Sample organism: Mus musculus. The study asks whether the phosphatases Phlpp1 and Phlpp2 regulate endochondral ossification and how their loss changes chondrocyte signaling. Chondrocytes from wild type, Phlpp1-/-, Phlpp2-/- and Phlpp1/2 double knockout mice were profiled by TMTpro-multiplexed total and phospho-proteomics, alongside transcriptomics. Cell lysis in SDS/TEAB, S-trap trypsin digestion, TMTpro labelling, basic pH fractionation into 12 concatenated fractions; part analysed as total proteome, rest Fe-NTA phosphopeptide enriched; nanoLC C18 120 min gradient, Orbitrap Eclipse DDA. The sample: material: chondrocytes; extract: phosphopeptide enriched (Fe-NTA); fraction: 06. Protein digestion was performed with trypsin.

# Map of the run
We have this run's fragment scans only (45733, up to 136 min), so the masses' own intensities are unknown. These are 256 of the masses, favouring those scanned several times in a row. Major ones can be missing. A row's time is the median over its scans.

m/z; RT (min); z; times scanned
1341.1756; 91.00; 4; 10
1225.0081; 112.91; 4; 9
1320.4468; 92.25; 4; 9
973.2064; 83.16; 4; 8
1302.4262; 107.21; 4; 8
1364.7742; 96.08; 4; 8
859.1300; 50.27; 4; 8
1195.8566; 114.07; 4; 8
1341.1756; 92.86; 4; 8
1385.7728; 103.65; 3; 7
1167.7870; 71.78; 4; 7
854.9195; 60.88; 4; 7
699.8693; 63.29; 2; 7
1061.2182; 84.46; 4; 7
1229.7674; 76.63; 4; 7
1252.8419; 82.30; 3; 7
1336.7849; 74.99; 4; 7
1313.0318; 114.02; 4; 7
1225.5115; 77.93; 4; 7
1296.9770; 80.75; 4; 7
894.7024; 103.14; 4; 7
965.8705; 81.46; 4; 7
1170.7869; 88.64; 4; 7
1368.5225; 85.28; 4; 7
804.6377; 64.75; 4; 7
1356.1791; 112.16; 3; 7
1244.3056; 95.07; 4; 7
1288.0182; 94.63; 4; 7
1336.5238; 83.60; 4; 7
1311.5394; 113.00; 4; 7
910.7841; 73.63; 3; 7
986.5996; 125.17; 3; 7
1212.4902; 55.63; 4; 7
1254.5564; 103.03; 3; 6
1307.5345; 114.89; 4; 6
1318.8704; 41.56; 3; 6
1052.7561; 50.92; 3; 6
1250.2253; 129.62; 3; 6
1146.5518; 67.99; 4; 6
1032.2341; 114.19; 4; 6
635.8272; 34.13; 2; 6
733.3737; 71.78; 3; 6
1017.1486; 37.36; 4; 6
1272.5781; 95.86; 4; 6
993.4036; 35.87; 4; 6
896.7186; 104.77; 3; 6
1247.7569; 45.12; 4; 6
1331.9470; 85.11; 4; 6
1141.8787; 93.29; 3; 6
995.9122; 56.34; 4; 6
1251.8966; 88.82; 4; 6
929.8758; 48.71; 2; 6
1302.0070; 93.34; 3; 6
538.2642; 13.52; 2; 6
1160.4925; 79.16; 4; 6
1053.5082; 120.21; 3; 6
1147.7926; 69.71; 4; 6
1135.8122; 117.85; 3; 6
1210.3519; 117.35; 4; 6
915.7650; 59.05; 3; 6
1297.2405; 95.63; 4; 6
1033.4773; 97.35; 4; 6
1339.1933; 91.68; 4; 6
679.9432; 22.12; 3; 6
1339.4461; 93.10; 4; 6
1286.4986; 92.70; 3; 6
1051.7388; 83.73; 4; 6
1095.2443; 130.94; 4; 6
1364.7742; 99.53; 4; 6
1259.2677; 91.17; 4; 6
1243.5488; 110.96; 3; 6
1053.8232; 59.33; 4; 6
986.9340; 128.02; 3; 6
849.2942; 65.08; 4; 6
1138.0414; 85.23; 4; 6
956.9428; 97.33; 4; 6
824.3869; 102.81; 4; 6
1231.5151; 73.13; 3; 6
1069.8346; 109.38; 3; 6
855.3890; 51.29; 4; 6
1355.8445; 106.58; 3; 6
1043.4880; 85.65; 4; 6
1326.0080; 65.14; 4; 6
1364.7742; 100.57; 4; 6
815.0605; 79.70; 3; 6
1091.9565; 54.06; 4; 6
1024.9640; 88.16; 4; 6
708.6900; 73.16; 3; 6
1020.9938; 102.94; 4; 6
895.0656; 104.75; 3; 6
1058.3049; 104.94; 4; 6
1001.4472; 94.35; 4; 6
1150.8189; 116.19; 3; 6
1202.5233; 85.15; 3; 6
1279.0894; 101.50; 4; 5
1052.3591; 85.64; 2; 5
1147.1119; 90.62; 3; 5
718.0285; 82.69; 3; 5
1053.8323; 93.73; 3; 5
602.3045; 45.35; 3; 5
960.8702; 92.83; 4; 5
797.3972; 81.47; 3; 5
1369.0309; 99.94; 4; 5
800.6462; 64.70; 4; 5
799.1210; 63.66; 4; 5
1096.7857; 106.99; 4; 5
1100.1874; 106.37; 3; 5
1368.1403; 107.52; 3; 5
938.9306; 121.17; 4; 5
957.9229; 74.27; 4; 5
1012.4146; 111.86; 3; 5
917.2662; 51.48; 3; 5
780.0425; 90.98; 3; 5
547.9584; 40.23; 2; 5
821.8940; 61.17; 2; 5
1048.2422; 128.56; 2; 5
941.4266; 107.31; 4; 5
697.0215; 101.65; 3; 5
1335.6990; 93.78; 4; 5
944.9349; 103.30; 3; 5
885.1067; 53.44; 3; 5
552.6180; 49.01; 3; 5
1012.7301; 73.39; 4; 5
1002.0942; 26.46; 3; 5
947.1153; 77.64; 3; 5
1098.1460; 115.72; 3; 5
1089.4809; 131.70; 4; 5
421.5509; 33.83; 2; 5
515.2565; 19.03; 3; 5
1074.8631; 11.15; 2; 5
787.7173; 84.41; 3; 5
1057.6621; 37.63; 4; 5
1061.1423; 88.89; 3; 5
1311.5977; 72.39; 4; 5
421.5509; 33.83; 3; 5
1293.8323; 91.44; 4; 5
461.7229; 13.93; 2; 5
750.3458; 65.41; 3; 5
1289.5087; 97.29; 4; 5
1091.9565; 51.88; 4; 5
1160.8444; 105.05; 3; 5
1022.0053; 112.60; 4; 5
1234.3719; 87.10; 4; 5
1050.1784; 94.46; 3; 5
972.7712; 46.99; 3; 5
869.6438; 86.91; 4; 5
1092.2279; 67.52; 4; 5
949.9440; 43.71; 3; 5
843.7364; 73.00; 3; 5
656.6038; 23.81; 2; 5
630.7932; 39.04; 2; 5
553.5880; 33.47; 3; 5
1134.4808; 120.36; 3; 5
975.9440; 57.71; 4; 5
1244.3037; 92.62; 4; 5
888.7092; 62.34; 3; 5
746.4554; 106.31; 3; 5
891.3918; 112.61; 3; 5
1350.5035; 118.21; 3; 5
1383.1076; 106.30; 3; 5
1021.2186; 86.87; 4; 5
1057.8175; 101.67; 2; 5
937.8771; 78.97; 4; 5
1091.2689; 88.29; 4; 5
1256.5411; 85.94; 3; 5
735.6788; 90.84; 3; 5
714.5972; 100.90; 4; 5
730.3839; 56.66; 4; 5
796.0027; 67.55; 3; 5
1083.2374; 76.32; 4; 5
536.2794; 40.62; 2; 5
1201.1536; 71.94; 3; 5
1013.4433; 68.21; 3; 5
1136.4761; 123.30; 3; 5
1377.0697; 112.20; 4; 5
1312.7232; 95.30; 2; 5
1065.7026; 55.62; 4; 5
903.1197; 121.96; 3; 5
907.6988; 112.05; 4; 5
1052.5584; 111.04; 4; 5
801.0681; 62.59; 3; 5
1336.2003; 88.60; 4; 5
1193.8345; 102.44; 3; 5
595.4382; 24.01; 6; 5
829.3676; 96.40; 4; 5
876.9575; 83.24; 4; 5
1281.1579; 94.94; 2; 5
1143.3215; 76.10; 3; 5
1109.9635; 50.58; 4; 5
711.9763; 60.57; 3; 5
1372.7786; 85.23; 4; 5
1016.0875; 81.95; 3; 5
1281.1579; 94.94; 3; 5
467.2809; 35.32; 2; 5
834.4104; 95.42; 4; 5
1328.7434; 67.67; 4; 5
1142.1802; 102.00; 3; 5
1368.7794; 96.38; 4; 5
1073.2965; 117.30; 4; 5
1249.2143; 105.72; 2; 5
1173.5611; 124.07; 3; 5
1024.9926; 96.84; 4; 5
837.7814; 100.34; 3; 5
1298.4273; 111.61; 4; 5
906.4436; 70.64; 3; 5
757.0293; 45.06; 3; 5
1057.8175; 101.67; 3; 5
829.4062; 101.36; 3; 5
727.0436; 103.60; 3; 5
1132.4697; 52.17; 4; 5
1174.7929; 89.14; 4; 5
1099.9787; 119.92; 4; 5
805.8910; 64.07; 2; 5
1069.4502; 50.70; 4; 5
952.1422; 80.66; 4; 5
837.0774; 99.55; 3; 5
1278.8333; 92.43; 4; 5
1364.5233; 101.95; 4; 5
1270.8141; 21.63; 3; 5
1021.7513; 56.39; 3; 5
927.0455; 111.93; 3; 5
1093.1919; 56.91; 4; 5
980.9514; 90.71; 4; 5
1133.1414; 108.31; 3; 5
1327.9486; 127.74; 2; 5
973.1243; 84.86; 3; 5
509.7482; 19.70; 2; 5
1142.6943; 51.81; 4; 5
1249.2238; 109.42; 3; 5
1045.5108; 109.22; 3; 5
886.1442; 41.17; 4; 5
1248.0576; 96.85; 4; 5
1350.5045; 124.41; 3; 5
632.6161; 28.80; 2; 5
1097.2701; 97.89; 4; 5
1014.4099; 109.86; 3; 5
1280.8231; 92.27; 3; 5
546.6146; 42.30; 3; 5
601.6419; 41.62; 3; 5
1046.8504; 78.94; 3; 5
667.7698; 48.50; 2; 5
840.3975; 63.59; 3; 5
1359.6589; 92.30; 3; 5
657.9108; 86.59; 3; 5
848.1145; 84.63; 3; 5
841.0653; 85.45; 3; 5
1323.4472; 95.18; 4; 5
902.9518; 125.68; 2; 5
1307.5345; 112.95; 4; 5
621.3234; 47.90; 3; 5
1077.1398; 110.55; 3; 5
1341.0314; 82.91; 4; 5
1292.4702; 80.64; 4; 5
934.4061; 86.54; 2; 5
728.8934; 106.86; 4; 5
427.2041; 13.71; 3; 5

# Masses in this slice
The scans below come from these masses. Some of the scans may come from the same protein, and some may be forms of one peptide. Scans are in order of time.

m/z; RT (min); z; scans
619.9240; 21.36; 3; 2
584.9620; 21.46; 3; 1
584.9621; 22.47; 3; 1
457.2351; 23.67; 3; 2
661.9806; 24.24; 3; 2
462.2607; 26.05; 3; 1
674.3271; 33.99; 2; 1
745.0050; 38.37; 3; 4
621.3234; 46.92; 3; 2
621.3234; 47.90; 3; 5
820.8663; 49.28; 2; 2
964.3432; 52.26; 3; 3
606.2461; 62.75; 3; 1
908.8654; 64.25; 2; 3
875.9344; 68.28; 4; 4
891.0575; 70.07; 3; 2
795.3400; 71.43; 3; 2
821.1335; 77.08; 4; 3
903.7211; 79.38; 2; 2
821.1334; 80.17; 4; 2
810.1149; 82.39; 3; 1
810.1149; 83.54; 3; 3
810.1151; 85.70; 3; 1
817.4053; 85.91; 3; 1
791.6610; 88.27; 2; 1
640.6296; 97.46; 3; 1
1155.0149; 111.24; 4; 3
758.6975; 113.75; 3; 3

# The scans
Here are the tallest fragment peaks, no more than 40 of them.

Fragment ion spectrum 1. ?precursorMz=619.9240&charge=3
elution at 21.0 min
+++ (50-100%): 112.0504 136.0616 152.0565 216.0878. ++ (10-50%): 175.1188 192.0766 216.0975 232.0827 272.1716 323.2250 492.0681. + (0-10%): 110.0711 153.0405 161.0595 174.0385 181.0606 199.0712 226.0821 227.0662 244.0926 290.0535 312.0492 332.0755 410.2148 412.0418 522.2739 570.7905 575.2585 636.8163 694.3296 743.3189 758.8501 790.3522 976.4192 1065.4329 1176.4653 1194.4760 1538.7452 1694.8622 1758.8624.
Annotated peaks: none made
Best hit: no reliable match

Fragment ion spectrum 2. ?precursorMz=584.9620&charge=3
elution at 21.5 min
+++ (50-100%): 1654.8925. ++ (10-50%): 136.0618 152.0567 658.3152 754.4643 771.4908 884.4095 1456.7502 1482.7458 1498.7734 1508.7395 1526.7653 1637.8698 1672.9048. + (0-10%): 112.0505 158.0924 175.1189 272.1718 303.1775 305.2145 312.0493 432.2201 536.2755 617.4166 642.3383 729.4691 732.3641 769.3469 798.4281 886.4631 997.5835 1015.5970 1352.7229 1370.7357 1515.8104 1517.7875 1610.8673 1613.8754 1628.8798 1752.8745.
Annotated peaks: 175.1189 y1; 303.1775 y3; 432.2201 y4; 658.3152 y6; 884.4095 y8; 617.4166 b2; 158.0924 y1-NH3; 769.3469 y7-H2O; 771.4908 b4-H3PO4; 997.5835 b6-H3PO4; 1352.7229 b9-H3PO4; 1752.8745 p; 305.2145 intact tag
Best hit: [+304.2071]-RRAT[+79.9663]PEPEEAGR (0.99)
From: Zinc finger and BTB domain containing 47 (Zbtb47, E9PZ11)

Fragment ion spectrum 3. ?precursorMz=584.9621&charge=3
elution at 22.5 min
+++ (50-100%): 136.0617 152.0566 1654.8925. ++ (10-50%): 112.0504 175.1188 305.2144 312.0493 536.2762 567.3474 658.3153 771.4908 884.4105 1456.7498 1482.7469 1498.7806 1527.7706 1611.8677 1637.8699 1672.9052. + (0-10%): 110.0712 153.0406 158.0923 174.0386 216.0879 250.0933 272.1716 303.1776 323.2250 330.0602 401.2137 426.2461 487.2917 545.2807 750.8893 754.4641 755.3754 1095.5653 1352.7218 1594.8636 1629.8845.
The same precursor as scan 2. Recurring here: that scan's y1, y3, y6 and y8.
Annotated peaks: 175.1188 y1; 303.1776 y3; 658.3153 y6; 884.4105 y8; 1095.5653 b6; 158.0923 y1-NH3; 771.4908 b4-H3PO4; 1352.7218 b9-H3PO4; 305.2144 intact tag
Best hit: [+304.2071]-RRAT[+79.9663]PEPEEAGR (0.90)
From: Zinc finger and BTB domain containing 47 (Zbtb47, E9PZ11)

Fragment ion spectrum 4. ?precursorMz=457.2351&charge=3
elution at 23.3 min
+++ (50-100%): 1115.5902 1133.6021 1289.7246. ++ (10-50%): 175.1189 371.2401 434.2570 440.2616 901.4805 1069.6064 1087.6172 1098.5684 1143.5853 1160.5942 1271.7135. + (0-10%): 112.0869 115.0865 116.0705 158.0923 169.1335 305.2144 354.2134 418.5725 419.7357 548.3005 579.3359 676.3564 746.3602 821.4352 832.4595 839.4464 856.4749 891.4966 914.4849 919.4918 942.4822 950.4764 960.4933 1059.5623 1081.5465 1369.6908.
Annotated peaks: 175.1189 y1; 371.2401 y3; 434.2570 b1; 548.3005 b2; 676.3564 b3; 832.4595 b4; 158.0923 y1-NH3; 354.2134 y3-NH3; 440.2616 y4-H3PO4; 419.7357 y7-H3PO4²⁺; 901.4805 b5-H3PO4; 1369.6908 p; 112.0869 imm. R-NH3; 305.2144 intact tag
Best hit: [+304.2071]-ENQRS[+79.9663]PVR (0.99)
From: Peptidyl-prolyl cis-trans isomerase G (Ppig, A2AR02)

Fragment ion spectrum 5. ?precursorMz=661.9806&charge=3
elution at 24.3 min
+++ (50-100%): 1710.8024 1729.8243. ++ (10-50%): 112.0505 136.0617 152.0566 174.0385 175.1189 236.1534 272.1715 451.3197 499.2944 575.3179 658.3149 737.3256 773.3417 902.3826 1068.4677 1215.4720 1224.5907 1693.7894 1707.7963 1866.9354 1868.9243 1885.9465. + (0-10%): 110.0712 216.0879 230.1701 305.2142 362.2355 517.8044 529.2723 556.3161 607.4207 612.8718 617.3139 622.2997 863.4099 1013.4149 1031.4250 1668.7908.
Annotated peaks: 451.3197 y1; 607.4207 y2; 622.2997 b3; 737.3256 b4; 517.8044 y6-H3PO4²⁺; 575.3179 y7-H3PO4²⁺; 305.2142 intact tag
Best hit: [+304.2071]-SDDDDRSS[+79.9663]DRK[+304.2071] (0.50); else [+304.2071]-SDDDDRS[+79.9663]SDRK[+304.2071] (0.40)
Too few site-determining ions to place the modification firmly.
From: Nuclear cap-binding protein subunit 1 (Ncbp1, Q3UYV9)

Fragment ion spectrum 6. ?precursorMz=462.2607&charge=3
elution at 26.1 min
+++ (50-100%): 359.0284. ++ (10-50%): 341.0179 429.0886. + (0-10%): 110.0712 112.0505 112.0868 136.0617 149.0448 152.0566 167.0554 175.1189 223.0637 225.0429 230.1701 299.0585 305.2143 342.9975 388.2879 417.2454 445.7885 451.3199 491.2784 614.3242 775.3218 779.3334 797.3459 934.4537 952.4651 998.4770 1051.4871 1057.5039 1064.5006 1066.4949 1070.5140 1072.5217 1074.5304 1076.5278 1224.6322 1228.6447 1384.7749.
Annotated peaks: 451.3199 y1; 491.2784 b2; 934.4537 b6; 1384.7749 p; 112.0868 imm. R-NH3; 305.2143 intact tag
Best hit: [+304.2071]-ADRDGDK[+304.2071] (0.90)
From: Cytoplasmic dynein 1 heavy chain 1 (Dync1h1, Q9JHU4)

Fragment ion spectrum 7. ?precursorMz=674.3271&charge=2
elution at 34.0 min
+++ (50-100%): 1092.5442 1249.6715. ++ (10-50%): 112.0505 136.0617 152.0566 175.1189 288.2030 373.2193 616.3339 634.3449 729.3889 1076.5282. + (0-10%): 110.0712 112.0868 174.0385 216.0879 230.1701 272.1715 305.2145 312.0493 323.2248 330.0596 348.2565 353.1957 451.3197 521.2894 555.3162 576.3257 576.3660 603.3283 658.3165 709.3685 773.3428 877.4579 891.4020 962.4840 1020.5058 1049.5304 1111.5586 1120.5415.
Annotated peaks: 175.1189 y1; 373.2193 y3; 521.2894 b2; 709.3685 b4; 729.3889 y7-H3PO4; 877.4579 b6-H3PO4; 112.0868 imm. R-NH3; 305.2145 intact tag
Best hit: [+304.2071]-TDSTVS[+79.9663]PTR (0.75)
From: Zinc finger protein 646 (Zfp646, Q6NV66), if the peptide is right

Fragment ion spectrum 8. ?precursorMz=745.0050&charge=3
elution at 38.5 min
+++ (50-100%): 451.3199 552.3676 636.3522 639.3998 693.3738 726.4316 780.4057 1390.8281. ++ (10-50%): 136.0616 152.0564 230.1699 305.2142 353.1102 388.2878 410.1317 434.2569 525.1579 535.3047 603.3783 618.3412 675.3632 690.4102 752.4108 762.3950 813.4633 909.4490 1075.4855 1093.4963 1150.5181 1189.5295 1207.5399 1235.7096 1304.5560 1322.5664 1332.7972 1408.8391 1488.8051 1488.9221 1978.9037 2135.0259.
Annotated peaks: 451.3199 y1; 552.3676 y2; 639.3998 y3; 726.4316 y4; 813.4633 y5; 434.2569 b1; 535.3047 b2; 636.3522 b3; 693.3738 b4; 780.4057 b5; 909.4490 b6; 618.3412 b3-H2O; 675.3632 b4-H2O; 762.3950 b5-H2O; 1093.4963 b8-H3PO4; 1150.5181 b9-H3PO4; 1207.5399 b10-H3PO4; 1322.5664 b11-H3PO4; 752.4108 a5; 305.2142 intact tag
Best hit: [+304.2071]-ETTGSES[+79.9663]DGGDSSSTK[+304.2071] (0.99)
From: SH3 domain-containing kinase-binding protein 1 (Sh3kbp1, Q8R550)

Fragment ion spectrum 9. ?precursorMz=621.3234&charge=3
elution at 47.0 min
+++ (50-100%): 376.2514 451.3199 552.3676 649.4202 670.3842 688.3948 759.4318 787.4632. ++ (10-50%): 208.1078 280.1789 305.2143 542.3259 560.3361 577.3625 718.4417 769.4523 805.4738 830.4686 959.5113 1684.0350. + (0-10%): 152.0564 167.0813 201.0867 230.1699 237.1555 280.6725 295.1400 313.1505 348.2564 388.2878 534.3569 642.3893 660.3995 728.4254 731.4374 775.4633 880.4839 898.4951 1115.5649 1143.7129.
Annotated peaks: 451.3199 y1; 552.3676 y2; 649.4202 y3; 376.2514 b1; 560.3361 b3; 688.3948 b4; 759.4318 b5; 830.4686 b6; 959.5113 b7; 534.3569 y2-H2O; 718.4417 y4-H3PO4; 805.4738 y5-H3PO4; 542.3259 b3-H2O; 670.3842 b4-H2O; 1115.5649 b9-H3PO4; 348.2564 a1; 660.3995 a4; 731.4374 a5; 201.0867 int. AE; 295.1400 int. PSQ-H2O; 313.1505 int. PSQ; 305.2143 intact tag
Best hit: [+304.2071]-APSQAAESS[+79.9663]PTK[+304.2071] (0.90); else [+304.2071]-APSQAAES[+79.9663]SPTK[+304.2071] (0.05)
Too few site-determining ions to place the modification firmly.
From: RalBP1-associated Eps domain-containing protein 2 (Reps2, Q80XA6)

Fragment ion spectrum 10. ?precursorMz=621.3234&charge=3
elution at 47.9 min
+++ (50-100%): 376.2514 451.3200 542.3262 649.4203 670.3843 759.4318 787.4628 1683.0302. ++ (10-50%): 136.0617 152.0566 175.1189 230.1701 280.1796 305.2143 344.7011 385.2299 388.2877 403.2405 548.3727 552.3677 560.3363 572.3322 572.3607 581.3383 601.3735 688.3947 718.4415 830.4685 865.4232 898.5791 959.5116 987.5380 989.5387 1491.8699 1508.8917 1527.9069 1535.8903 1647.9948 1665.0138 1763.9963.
Same precursor as scan 9. Shared peaks include that scan's b3, b4, b5, b6, b7, y1, y2 and y3.
Annotated peaks: 451.3200 y1; 552.3677 y2; 649.4203 y3; 376.2514 b1; 560.3363 b3; 688.3947 b4; 759.4318 b5; 830.4685 b6; 959.5116 b7; 718.4415 y4-H3PO4; 403.2405 y5-H3PO4²⁺; 542.3262 b3-H2O; 670.3843 b4-H2O; 305.2143 intact tag
Best hit: [+304.2071]-APSQAAESS[+79.9663]PTK[+304.2071] (0.95)
From: RalBP1-associated Eps domain-containing protein 2 (Reps2, Q80XA6)

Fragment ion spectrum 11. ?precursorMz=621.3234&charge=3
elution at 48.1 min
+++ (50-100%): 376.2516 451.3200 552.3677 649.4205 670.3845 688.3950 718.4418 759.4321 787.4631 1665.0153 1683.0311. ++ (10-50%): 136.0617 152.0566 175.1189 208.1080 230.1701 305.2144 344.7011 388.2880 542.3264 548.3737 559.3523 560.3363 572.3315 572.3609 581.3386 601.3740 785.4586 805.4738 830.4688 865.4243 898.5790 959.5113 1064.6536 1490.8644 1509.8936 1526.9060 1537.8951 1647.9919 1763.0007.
Same precursor as scan 9. Recurring here: scan 9's b3, b4, b5, b6, b7, y1, y2 and y3.
Annotated peaks: 451.3200 y1; 552.3677 y2; 649.4205 y3; 376.2516 b1; 560.3363 b3; 688.3950 b4; 759.4321 b5; 830.4688 b6; 959.5113 b7; 718.4418 y4-H3PO4; 805.4738 y5-H3PO4; 542.3264 b3-H2O; 670.3845 b4-H2O; 305.2144 intact tag
Best hit: [+304.2071]-APSQAAESS[+79.9663]PTK[+304.2071] (0.95)
From: RalBP1-associated Eps domain-containing protein 2 (Reps2, Q80XA6)

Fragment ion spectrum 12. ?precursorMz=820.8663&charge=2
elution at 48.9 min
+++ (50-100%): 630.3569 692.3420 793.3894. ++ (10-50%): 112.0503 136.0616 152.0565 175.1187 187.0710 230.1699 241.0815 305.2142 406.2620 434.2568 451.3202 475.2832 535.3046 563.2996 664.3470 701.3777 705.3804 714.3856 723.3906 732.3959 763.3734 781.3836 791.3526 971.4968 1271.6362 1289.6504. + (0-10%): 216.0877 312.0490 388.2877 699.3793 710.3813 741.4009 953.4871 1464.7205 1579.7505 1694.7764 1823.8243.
Annotated peaks: 175.1187 y1; 630.3569 y6; 406.2620 b1; 699.3793 y7-H3PO4; 475.2832 b2-H3PO4; 305.2142 intact tag
Best hit: [+304.2071]-TS[+79.9663]PSSS[+79.9663]PASLSR (0.70); else [+304.2071]-TSPSS[+79.9663]S[+79.9663]PASLSR (0.05); else [+304.2071]-TSPS[+79.9663]SS[+79.9663]PASLSR (0.05)
Too few site-determining ions to place the modification firmly.
From: Choline-phosphate cytidylyltransferase A (Pcyt1a, P49586), if the peptide is right

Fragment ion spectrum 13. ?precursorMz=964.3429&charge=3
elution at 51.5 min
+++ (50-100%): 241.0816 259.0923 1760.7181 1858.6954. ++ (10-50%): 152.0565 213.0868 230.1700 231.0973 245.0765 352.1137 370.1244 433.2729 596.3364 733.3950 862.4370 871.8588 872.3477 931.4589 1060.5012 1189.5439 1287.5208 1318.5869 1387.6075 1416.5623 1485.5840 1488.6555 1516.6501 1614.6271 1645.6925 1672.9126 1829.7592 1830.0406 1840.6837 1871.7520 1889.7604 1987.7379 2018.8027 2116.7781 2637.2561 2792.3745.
Annotated peaks: 433.2729 b1; 596.3364 b2; 733.3950 b3; 862.4370 b4; 1287.5208 b7; 1416.5623 b8; 931.4589 b5-H3PO4; 1060.5012 b6-H3PO4; 1189.5439 b7-H3PO4; 1318.5869 b8-H3PO4; 1485.5840 b9-H3PO4; 1614.6271 b10-H3PO4; 1858.6954 b12-H3PO4; 1987.7379 b13-H3PO4; 2116.7781 b14-H3PO4; 231.0973 int. EE-CO; 241.0816 int. EE-H2O; 245.0765 int. ED; 259.0923 int. EE
Best hit: [+304.2071]-QYHES[+79.9663]EEES[+79.9663]EEDEEEEEEAA (0.99)
From: Probable RNA-binding protein EIF1AD (Eif1ad, Q3THJ3)

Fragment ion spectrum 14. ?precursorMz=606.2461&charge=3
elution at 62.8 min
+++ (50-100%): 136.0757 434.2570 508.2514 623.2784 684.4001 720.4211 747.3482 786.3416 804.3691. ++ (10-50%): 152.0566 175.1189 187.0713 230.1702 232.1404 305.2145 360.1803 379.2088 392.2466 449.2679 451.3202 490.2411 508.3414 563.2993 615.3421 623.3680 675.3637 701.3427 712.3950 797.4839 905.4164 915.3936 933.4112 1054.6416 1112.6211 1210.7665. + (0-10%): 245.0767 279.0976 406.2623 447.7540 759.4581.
Annotated peaks: 175.1189 y1; 232.1404 y2; 379.2088 y3; 508.2514 y4; 623.2784 y5; 786.3416 y6; 434.2570 b1; 563.2993 b2; 490.2411 y4-H2O; 747.3482 b4-H3PO4; 804.3691 b5-H3PO4; 933.4112 b6-H3PO4; 406.2623 a1; 187.0713 int. GE; 245.0767 int. DE; 279.0976 int. YD; 136.0757 imm. Y; 305.2145 intact tag
Best hit: [+304.2071]-EES[+79.9663]DGEYDEFGR (0.99)
From: Zinc finger Ran-binding domain-containing protein 2 (Zranb2, Q9R020)

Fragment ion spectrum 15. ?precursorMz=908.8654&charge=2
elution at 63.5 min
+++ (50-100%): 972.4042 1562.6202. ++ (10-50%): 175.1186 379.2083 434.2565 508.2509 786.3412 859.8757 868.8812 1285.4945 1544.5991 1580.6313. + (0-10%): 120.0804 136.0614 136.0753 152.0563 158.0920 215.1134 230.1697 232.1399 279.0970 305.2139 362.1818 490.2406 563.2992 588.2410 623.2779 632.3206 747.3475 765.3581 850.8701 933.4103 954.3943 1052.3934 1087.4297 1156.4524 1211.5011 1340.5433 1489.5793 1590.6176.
The same neutral mass as scan 14, in a different charge state. Recurring here: scan 14's b1, b2, y1, y2, y3, y4, y5 and y6.
Annotated peaks: 175.1186 y1; 232.1399 y2; 379.2083 y3; 508.2509 y4; 623.2779 y5; 786.3412 y6; 972.4042 y8; 1087.4297 y9; 434.2565 b1; 563.2992 b2; 158.0920 y1-NH3; 215.1134 y2-NH3; 362.1818 y3-NH3; 490.2406 y4-H2O; 954.3943 y8-H2O; 1156.4524 y10-H3PO4; 1285.4945 y11-H3PO4; 632.3206 b3-H3PO4; 747.3475 b4-H3PO4; 933.4103 b6-H3PO4; 1211.5011 b8-H3PO4; 1340.5433 b9-H3PO4; 859.8757 p-H3PO4²⁺; 279.0970 int. YD; 120.0804 imm. F; 136.0753 imm. Y; 305.2139 intact tag
Best hit: [+304.2071]-EES[+79.9663]DGEYDEFGR (0.99)
From: Zinc finger Ran-binding domain-containing protein 2 (Zranb2, Q9R020)

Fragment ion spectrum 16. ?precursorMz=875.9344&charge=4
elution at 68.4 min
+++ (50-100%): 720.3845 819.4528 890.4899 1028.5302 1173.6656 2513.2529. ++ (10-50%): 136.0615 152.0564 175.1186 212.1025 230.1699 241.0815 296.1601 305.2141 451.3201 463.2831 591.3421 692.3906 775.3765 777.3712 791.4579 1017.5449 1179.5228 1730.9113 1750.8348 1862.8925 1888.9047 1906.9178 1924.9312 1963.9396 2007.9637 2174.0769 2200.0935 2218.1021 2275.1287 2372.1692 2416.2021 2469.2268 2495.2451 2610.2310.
Annotated peaks: 175.1186 y1; 775.3765 y7; 1028.5302 y9; 463.2831 b2; 591.3421 b3; 720.3845 b4; 819.4528 b5; 890.4899 b6; 1906.9178 y18-H3PO4; 2007.9637 y19-H3PO4; 2218.1021 y21-H3PO4; 2416.2021 y23-H3PO4; 2513.2529 y24-H3PO4; 692.3906 a4; 791.4579 a5; 296.1601 int. PPT; 305.2141 intact tag
Best hit: [+304.2071]-GTQEVAPPTPLTPTSHTANTS[+79.9663]PRPVSGMER (0.70); else [+304.2071]-GTQEVAPPTPLT[+79.9663]PTSHTANTSPRPVSGMER (0.05)
Too few site-determining ions to place the modification firmly.
From: Casein kinase I isoform delta (Csnk1d, Q9DC28), if the peptide is right

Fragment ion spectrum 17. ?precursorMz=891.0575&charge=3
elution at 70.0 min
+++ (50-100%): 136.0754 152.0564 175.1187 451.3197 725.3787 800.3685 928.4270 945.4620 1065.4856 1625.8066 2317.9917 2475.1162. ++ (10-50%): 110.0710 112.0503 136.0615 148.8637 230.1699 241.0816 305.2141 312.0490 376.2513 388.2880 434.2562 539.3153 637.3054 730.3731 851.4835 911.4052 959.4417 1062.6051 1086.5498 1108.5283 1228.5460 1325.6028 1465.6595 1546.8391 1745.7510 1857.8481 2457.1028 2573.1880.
Annotated peaks: 175.1187 y1; 637.3054 y6; 800.3685 y7; 928.4270 y8; 1065.4856 y9; 1228.5460 y10; 1325.6028 y11; 376.2513 b1; 539.3153 b2; 725.3787 b4; 945.4620 b6; 1108.5283 b7; 911.4052 y8-NH3; 1465.6595 y13-H3PO4; 110.0710 imm. H; 136.0754 imm. Y; 305.2141 intact tag
Best hit: [+304.2071]-AYADYGYAS[+79.9663]PYHQYGGAYNR (0.99)
From: Homeobox protein DLX-5 (Dlx5, P70396)

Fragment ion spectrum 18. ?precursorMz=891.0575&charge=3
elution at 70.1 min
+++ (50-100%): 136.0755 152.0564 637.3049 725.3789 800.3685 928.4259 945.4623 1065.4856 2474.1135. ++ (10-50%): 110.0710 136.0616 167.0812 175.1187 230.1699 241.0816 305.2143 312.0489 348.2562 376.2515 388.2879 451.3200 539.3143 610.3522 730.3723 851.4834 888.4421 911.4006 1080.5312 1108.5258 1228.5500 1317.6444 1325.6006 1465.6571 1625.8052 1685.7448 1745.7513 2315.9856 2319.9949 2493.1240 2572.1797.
Same precursor as scan 17 and at about the same time. Recurring here: that scan's b7, y1, y6, y7, y8, y9, y10 and y11.
Annotated peaks: 175.1187 y1; 637.3049 y6; 800.3685 y7; 928.4259 y8; 1065.4856 y9; 1228.5500 y10; 1325.6006 y11; 376.2515 b1; 539.3143 b2; 610.3522 b3; 725.3789 b4; 888.4421 b5; 945.4623 b6; 1108.5258 b7; 911.4006 y8-NH3; 1465.6571 y13-H3PO4; 1685.7448 y15-H3PO4; 348.2562 a1; 1080.5312 a7; 110.0710 imm. H; 136.0755 imm. Y; 305.2143 intact tag
Best hit: [+304.2071]-AYADYGYAS[+79.9663]PYHQYGGAYNR (0.99)
From: Homeobox protein DLX-5 (Dlx5, P70396)

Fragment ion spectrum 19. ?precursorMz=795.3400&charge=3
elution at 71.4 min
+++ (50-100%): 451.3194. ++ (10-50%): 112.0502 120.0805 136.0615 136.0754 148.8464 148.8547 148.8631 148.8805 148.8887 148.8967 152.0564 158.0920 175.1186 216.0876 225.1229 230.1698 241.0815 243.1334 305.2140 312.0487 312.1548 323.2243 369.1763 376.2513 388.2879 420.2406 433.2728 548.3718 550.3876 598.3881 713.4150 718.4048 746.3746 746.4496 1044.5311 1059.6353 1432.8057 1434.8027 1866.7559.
Annotated peaks: 451.3194 y1; 598.3881 y2; 713.4150 y3; 243.1334 b2; 225.1229 b2-H2O; 312.1548 b3-H2O; 369.1763 b4-H2O; 120.0805 imm. F; 305.2140 intact tag
Best hit: [+42.0106]-SISGSGC[+57.0215]GS[+79.9663]PNSADASNDFK[+304.2071] (0.25); else [+42.0106]-SISGSGC[+57.0215]GSPNSADAS[+79.9663]NDFK[+304.2071] (0.15); else [+42.0106]-SIS[+79.9663]GSGC[+57.0215]GSPNSADASNDFK[+304.2071] (0.05); else [+42.0106]-SISGSGC[+57.0215]GSPNS[+79.9663]ADASNDFK[+304.2071] (0.05)
Too few site-determining ions to place the modification firmly.
From: DNA endonuclease RBBP8 (Rbbp8, Q80YR6), if the peptide is right

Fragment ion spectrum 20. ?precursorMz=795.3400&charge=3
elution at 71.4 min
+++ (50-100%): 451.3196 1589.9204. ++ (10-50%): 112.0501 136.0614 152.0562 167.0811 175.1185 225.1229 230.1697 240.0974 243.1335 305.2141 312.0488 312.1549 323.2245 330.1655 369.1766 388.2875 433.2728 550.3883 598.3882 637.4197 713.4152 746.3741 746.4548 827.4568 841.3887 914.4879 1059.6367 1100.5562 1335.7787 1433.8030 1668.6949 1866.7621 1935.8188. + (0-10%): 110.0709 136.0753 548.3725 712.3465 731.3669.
Annotated peaks: 451.3196 y1; 598.3882 y2; 713.4152 y3; 827.4568 y4; 914.4879 y5; 1100.5562 y7; 243.1335 b2; 330.1655 b3; 225.1229 b2-H2O; 312.1549 b3-H2O; 369.1766 b4-H2O; 305.2141 intact tag
Best hit: [+42.0106]-SISGSGC[+57.0215]GS[+79.9663]PNSADASNDFK[+304.2071] (0.75); else [+42.0106]-SISGSGC[+57.0215]GSPNS[+79.9663]ADASNDFK[+304.2071] (0.10)
Too few site-determining ions to place the modification firmly.
From: DNA endonuclease RBBP8 (Rbbp8, Q80YR6)

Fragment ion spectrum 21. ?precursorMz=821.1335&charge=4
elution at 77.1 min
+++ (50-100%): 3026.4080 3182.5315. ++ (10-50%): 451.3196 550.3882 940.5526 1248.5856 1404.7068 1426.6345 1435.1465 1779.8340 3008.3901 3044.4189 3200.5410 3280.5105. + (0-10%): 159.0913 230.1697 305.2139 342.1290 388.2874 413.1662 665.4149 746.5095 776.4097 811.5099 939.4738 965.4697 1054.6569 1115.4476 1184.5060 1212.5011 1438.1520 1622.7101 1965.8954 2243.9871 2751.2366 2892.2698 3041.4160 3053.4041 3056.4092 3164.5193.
Annotated peaks: 451.3196 y1; 811.5099 y4; 940.5526 y5; 1404.7068 y9; 776.4097 b4; 939.4738 b5; 1779.8340 b12-H3PO4; 1965.8954 b14-H3PO4; 2243.9871 b16-H3PO4; 305.2139 intact tag
Best hit: [+304.2071]-ENVEYIEREES[+79.9663]DGEYDEFGRK[+304.2071] (0.85)
From: Zinc finger Ran-binding domain-containing protein 2 (Zranb2, Q9R020)

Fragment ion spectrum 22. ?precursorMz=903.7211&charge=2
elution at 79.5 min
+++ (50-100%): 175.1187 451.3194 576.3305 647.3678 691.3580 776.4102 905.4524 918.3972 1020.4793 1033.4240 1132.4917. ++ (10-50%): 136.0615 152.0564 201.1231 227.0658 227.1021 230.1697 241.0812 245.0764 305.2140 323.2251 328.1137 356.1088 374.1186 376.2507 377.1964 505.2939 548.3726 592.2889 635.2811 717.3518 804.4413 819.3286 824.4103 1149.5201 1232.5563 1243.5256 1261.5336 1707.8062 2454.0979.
Annotated peaks: none made
Best hit: unidentified

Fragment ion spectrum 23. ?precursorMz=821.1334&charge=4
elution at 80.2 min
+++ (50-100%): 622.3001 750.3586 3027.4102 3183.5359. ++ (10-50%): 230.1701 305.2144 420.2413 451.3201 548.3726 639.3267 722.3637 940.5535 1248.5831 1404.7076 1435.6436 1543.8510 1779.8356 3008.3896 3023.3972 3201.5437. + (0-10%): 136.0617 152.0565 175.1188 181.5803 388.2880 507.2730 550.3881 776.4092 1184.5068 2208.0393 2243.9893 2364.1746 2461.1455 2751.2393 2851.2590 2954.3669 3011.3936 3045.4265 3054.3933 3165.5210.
Annotated peaks: 451.3201 y1; 940.5535 y5; 1404.7076 y9; 776.4092 b4; 1779.8356 b12-H3PO4; 2243.9893 b16-H3PO4; 305.2144 intact tag
Best hit: [+304.2071]-ENVEYIEREES[+79.9663]DGEYDEFGRK[+304.2071] (0.35); else [+304.2071]-ENVEY[+79.9663]IEREESDGEYDEFGRK[+304.2071] (0.20)
Too few site-determining ions to place the modification firmly.
From: Zinc finger Ran-binding domain-containing protein 2 (Zranb2, Q9R020), if the peptide is right

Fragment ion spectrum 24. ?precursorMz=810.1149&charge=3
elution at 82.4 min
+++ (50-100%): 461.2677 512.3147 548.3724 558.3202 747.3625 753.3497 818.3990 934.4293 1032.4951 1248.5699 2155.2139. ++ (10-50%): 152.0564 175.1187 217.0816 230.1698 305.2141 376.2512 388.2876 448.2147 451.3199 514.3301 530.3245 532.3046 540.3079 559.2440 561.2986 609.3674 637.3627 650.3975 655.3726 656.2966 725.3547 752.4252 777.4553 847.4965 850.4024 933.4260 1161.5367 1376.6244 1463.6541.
Annotated peaks: 451.3199 y1; 548.3724 y2; 376.2512 b1; 1161.5367 b8; 532.3046 b3-H3PO4; 777.4553 p-H3PO4³⁺; 305.2141 intact tag
Best hit: [+304.2071]-ASS[+79.9663]PSLFSTEGK[+304.2071]PK[+304.2071] (0.70); else [+304.2071]-AS[+79.9663]SPSLFSTEGK[+304.2071]PK[+304.2071] (0.10)
Too few site-determining ions to place the modification firmly.
From: SH3 domain-containing kinase-binding protein 1 (Sh3kbp1, Q8R550), if the peptide is right

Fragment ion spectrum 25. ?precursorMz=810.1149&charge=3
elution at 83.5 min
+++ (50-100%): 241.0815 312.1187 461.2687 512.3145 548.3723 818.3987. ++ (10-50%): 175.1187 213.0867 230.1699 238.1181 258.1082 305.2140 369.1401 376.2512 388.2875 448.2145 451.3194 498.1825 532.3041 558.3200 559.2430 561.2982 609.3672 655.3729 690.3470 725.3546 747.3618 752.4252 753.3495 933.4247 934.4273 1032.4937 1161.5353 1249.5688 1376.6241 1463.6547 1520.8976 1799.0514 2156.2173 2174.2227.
Annotated peaks: 451.3194 y1; 548.3723 y2; 1799.0514 y11; 376.2512 b1; 532.3041 b3-H3PO4; 305.2140 intact tag
Best hit: [+304.2071]-ASS[+79.9663]PSLFSTEGK[+304.2071]PK[+304.2071] (0.75); else [+304.2071]-AS[+79.9663]SPSLFSTEGK[+304.2071]PK[+304.2071] (0.10)
Too few site-determining ions to place the modification firmly.
From: SH3 domain-containing kinase-binding protein 1 (Sh3kbp1, Q8R550)

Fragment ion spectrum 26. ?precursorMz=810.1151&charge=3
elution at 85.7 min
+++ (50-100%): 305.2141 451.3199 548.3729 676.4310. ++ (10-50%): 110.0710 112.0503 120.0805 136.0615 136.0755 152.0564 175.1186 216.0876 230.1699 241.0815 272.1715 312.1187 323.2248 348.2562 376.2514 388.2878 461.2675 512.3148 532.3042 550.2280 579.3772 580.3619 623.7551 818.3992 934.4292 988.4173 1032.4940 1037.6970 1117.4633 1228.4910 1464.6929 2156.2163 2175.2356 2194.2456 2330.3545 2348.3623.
Annotated peaks: 451.3199 y1; 548.3729 y2; 1037.6970 y4; 376.2514 b1; 532.3042 b3-H3PO4; 348.2562 a1; 120.0805 imm. F; 305.2141 intact tag
Best hit: [+304.2071]-ASS[+79.9663]PSLFSTEGK[+304.2071]PK[+304.2071] (0.75); else [+304.2071]-AS[+79.9663]SPSLFSTEGK[+304.2071]PK[+304.2071] (0.10)
Too few site-determining ions to place the modification firmly.
From: SH3 domain-containing kinase-binding protein 1 (Sh3kbp1, Q8R550)

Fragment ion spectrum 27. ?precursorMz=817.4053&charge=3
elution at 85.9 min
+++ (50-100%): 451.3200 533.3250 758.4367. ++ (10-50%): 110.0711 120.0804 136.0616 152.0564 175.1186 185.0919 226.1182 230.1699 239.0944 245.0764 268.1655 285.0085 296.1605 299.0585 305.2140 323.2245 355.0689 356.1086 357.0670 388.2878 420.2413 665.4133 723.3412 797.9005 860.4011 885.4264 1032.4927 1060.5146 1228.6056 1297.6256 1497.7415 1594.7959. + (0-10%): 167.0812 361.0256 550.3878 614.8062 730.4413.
Annotated peaks: 175.1186 y1; 226.1182 y3²⁺; 723.3412 y6; 860.4011 y7; 1060.5146 y9; 1228.6056 y11; 614.8062 y11²⁺; 420.2413 b1; 533.3250 b2; 758.4367 b4; 1297.6256 y12-H3PO4; 1497.7415 y14-H3PO4; 1594.7959 y15-H3PO4; 797.9005 y15-H3PO4²⁺; 730.4413 a4; 167.0812 int. PS-H2O; 185.0919 int. PS; 110.0711 imm. H; 120.0804 imm. F; 305.2140 intact tag
Best hit: [+304.2071]-DLPQPSLS[+79.9663]PASLHSQGFER (0.90); else [+304.2071]-DLPQPS[+79.9663]LSPASLHSQGFER (0.05)
Too few site-determining ions to place the modification firmly.
From: Oxysterol-binding protein-related protein 8 (Osbpl8, B9EJ86)

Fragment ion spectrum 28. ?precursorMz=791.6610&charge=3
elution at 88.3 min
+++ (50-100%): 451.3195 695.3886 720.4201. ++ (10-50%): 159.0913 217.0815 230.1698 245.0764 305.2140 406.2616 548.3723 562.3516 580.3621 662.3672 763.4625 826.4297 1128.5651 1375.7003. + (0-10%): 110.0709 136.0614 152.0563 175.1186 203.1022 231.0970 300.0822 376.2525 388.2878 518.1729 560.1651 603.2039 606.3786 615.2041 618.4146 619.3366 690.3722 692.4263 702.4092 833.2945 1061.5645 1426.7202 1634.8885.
Annotated peaks: none made
Best hit: unidentified

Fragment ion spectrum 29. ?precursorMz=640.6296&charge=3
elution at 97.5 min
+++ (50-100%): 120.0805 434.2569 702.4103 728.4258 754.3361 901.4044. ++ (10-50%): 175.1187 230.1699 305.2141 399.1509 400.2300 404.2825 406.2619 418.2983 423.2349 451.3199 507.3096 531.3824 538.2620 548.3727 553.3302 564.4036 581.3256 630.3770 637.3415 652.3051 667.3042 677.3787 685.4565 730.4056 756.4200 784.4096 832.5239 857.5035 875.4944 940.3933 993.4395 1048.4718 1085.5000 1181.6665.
Annotated peaks: 175.1187 y1; 423.2349 y3; 538.2620 y4; 667.3042 y5; 754.3361 y6; 901.4044 y7; 1048.4718 y8; 406.2619 b1; 507.3096 b2; 677.3787 b4-H3PO4; 120.0805 imm. F; 305.2141 intact tag
Best hit: [+304.2071]-TTTS[+79.9663]PFFSEDTFR (0.60); else [+304.2071]-TTT[+79.9663]SPFFSEDTFR (0.35)
Too few site-determining ions to place the modification firmly.
From: Zinc finger protein 827 (Znf827, Q505G8)

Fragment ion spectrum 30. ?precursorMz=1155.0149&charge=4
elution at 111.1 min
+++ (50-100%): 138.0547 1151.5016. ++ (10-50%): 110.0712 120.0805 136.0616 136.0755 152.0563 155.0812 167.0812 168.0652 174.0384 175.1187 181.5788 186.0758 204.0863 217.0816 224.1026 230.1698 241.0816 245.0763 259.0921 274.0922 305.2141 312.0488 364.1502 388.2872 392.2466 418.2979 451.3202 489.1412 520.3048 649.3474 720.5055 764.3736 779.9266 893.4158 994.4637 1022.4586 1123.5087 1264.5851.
Annotated peaks: 451.3202 y1; 720.5055 y3; 392.2466 b1; 520.3048 b2; 649.3474 b3; 764.3736 b4; 893.4158 b5; 1022.4586 b6; 1151.5016 b7; 1264.5851 b8; 994.4637 a6; 1123.5087 a7; 364.1502 int. FDT; 120.0805 imm. F; 305.2141 intact tag
Best hit: [+304.2071]-SQEDEEEISTS[+79.9663]PGVS[+79.9663]EFVSDAFDTC[+57.0215]SLNQEDLRK[+304.2071] (0.15); else [+304.2071]-SQEDEEEISTS[+79.9663]PGVSEFVS[+79.9663]DAFDTC[+57.0215]SLNQEDLRK[+304.2071] (0.15); else [+304.2071]-SQEDEEEISTS[+79.9663]PGVSEFVSDAFDTC[+57.0215]S[+79.9663]LNQEDLRK[+304.2071] (0.15); else [+304.2071]-SQEDEEEIS[+79.9663]TS[+79.9663]PGVSEFVSDAFDTC[+57.0215]SLNQEDLRK[+304.2071] (0.10)
Too few site-determining ions to place the modification firmly.
From: Synapse-associated protein 1 (Syap1, Q9D5V6), if the peptide is right

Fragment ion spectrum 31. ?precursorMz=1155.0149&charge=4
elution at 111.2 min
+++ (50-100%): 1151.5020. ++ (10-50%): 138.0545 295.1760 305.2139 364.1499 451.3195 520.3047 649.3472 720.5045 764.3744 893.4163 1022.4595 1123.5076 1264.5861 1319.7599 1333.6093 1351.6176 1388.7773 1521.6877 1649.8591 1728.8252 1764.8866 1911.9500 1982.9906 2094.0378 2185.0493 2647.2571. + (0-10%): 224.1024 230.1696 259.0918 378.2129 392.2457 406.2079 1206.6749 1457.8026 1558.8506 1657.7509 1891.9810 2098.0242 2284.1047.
Annotated peaks: 451.3195 y1; 720.5045 y3; 1206.6749 y7; 1319.7599 y8; 392.2457 b1; 520.3047 b2; 649.3472 b3; 764.3744 b4; 893.4163 b5; 1022.4595 b6; 1151.5020 b7; 1264.5861 b8; 1351.6176 b9; 1388.7773 y9-H3PO4; 1649.8591 y11-H3PO4; 1764.8866 y12-H3PO4; 1911.9500 y13-H3PO4; 1982.9906 y14-H3PO4; 2098.0242 y15-H3PO4; 2185.0493 y16-H3PO4; 2284.1047 y17-H3PO4; 2647.2571 y20-H3PO4; 1333.6093 b9-H2O; 1521.6877 b11-H3PO4; 1123.5076 a7; 259.0918 int. EE; 364.1499 int. SEF; 305.2139 intact tag
Best hit: [+304.2071]-SQEDEEEISTS[+79.9663]PGVSEFVSDAFDTC[+57.0215]S[+79.9663]LNQEDLRK[+304.2071] (0.80); else [+304.2071]-SQEDEEEISTS[+79.9663]PGVSEFVSDAFDT[+79.9663]C[+57.0215]SLNQEDLRK[+304.2071] (0.10)
Too few site-determining ions to place the modification firmly.
From: Synapse-associated protein 1 (Syap1, Q9D5V6)

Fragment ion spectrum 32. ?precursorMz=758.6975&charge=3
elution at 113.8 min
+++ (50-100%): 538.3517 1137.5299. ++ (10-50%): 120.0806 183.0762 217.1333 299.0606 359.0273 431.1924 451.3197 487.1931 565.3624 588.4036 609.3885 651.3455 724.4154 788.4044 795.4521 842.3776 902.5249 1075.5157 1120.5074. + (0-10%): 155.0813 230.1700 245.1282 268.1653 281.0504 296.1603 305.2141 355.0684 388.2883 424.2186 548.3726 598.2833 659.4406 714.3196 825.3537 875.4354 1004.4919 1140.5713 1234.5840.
Annotated peaks: 451.3197 y1; 538.3517 y2; 609.3885 y3; 724.4154 y4; 795.4521 y5; 281.0504 b2; 183.0762 b2-H3PO4; 296.1603 b3-H3PO4; 424.2186 b4-H3PO4; 788.4044 b7-H3PO4; 875.4354 b8-H3PO4; 1137.5299 b10-H3PO4; 1234.5840 b11-H3PO4; 217.1333 int. PF-CO; 245.1282 int. PF; 431.1924 int. DPFA; 487.1931 int. HSFD; 120.0806 imm. F; 305.2141 intact tag
Best hit: [+42.0106]-S[+79.9663]AIQNLHSFDPFADASK[+304.2071] (0.99)
From: Eukaryotic translation initiation factor 1 (Eif1, P48024)

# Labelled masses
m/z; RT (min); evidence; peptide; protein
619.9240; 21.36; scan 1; unassigned; -
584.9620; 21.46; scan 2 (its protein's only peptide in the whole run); [+304.2071]-RRAT[+79.9663]PEPEEAGR; Zbtb47 (rests on one peptide)
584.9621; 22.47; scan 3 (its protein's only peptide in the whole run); [+304.2071]-RRAT[+79.9663]PEPEEAGR; Zbtb47 (rests on one peptide)
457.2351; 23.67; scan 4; [+304.2071]-ENQRS[+79.9663]PVR; Ppig
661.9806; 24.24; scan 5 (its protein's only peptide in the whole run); [+304.2071]-SDDDDRSS[+79.9663]DRK[+304.2071] (site uncertain); Ncbp1 (rests on one peptide)
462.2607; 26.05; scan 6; [+304.2071]-ADRDGDK[+304.2071]; Dync1h1
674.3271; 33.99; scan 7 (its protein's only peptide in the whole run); [+304.2071]-TDSTVS[+79.9663]PTR (uncertain); Zfp646, if the peptide is right (rests on one peptide)
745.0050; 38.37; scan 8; [+304.2071]-ETTGSES[+79.9663]DGGDSSSTK[+304.2071]; Sh3kbp1
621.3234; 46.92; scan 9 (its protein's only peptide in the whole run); [+304.2071]-APSQAAESS[+79.9663]PTK[+304.2071] (site uncertain); Reps2 (rests on one peptide)
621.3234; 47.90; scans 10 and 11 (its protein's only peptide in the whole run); [+304.2071]-APSQAAESS[+79.9663]PTK[+304.2071]; Reps2 (rests on one peptide)
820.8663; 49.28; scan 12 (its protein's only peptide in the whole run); [+304.2071]-TS[+79.9663]PSSS[+79.9663]PASLSR (uncertain); Pcyt1a, if the peptide is right (rests on one peptide)
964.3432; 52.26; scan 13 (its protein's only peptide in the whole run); [+304.2071]-QYHES[+79.9663]EEES[+79.9663]EEDEEEEEEAA; Eif1ad (rests on one peptide)
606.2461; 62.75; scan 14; [+304.2071]-EES[+79.9663]DGEYDEFGR; Zranb2
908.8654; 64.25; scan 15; [+304.2071]-EES[+79.9663]DGEYDEFGR; Zranb2
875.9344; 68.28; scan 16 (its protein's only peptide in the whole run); [+304.2071]-GTQEVAPPTPLTPTSHTANTS[+79.9663]PRPVSGMER (uncertain); Csnk1d, if the peptide is right (rests on one peptide)
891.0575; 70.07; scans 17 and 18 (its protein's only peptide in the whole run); [+304.2071]-AYADYGYAS[+79.9663]PYHQYGGAYNR; Dlx5 (rests on one peptide)
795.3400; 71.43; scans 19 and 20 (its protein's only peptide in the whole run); [+42.0106]-SISGSGC[+57.0215]GS[+79.9663]PNSADASNDFK[+304.2071] (site uncertain); Rbbp8 (rests on one peptide)
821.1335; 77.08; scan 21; [+304.2071]-ENVEYIEREES[+79.9663]DGEYDEFGRK[+304.2071]; Zranb2
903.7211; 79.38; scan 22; unassigned; -
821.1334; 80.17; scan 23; [+304.2071]-ENVEYIEREES[+79.9663]DGEYDEFGRK[+304.2071] (only a guess); Zranb2, if the peptide is right
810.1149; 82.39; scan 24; [+304.2071]-ASS[+79.9663]PSLFSTEGK[+304.2071]PK[+304.2071] (uncertain); Sh3kbp1, if the peptide is right
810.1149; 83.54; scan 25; [+304.2071]-ASS[+79.9663]PSLFSTEGK[+304.2071]PK[+304.2071] (site uncertain); Sh3kbp1
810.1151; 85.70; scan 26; [+304.2071]-ASS[+79.9663]PSLFSTEGK[+304.2071]PK[+304.2071] (site uncertain); Sh3kbp1
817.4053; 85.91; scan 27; [+304.2071]-DLPQPSLS[+79.9663]PASLHSQGFER (site uncertain); Osbpl8
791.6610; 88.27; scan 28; unassigned; -
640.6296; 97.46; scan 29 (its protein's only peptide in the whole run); [+304.2071]-TTTS[+79.9663]PFFSEDTFR (site uncertain); Znf827 (rests on one peptide)
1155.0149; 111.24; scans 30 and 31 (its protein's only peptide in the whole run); [+304.2071]-SQEDEEEISTS[+79.9663]PGVSEFVSDAFDTC[+57.0215]S[+79.9663]LNQEDLRK[+304.2071] (site uncertain); Syap1 (rests on one peptide)
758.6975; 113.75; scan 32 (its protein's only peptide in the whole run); [+42.0106]-S[+79.9663]AIQNLHSFDPFADASK[+304.2071]; Eif1 (rests on one peptide)

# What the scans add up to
- Scans 8, 25 and 26: 2 peptides of SH3 domain-containing kinase-binding protein 1 (Sh3kbp1, Q8R550). These scans cover residues 221-236 and 629-642 of its 709 residues. Scan 24 may belong here too.
- Scans 14, 15 and 21: 2 peptides of Zinc finger Ran-binding domain-containing protein 2 (Zranb2, Q9R020). These scans cover residues 110-130 of its 330 residues. Scan 23 may belong here too.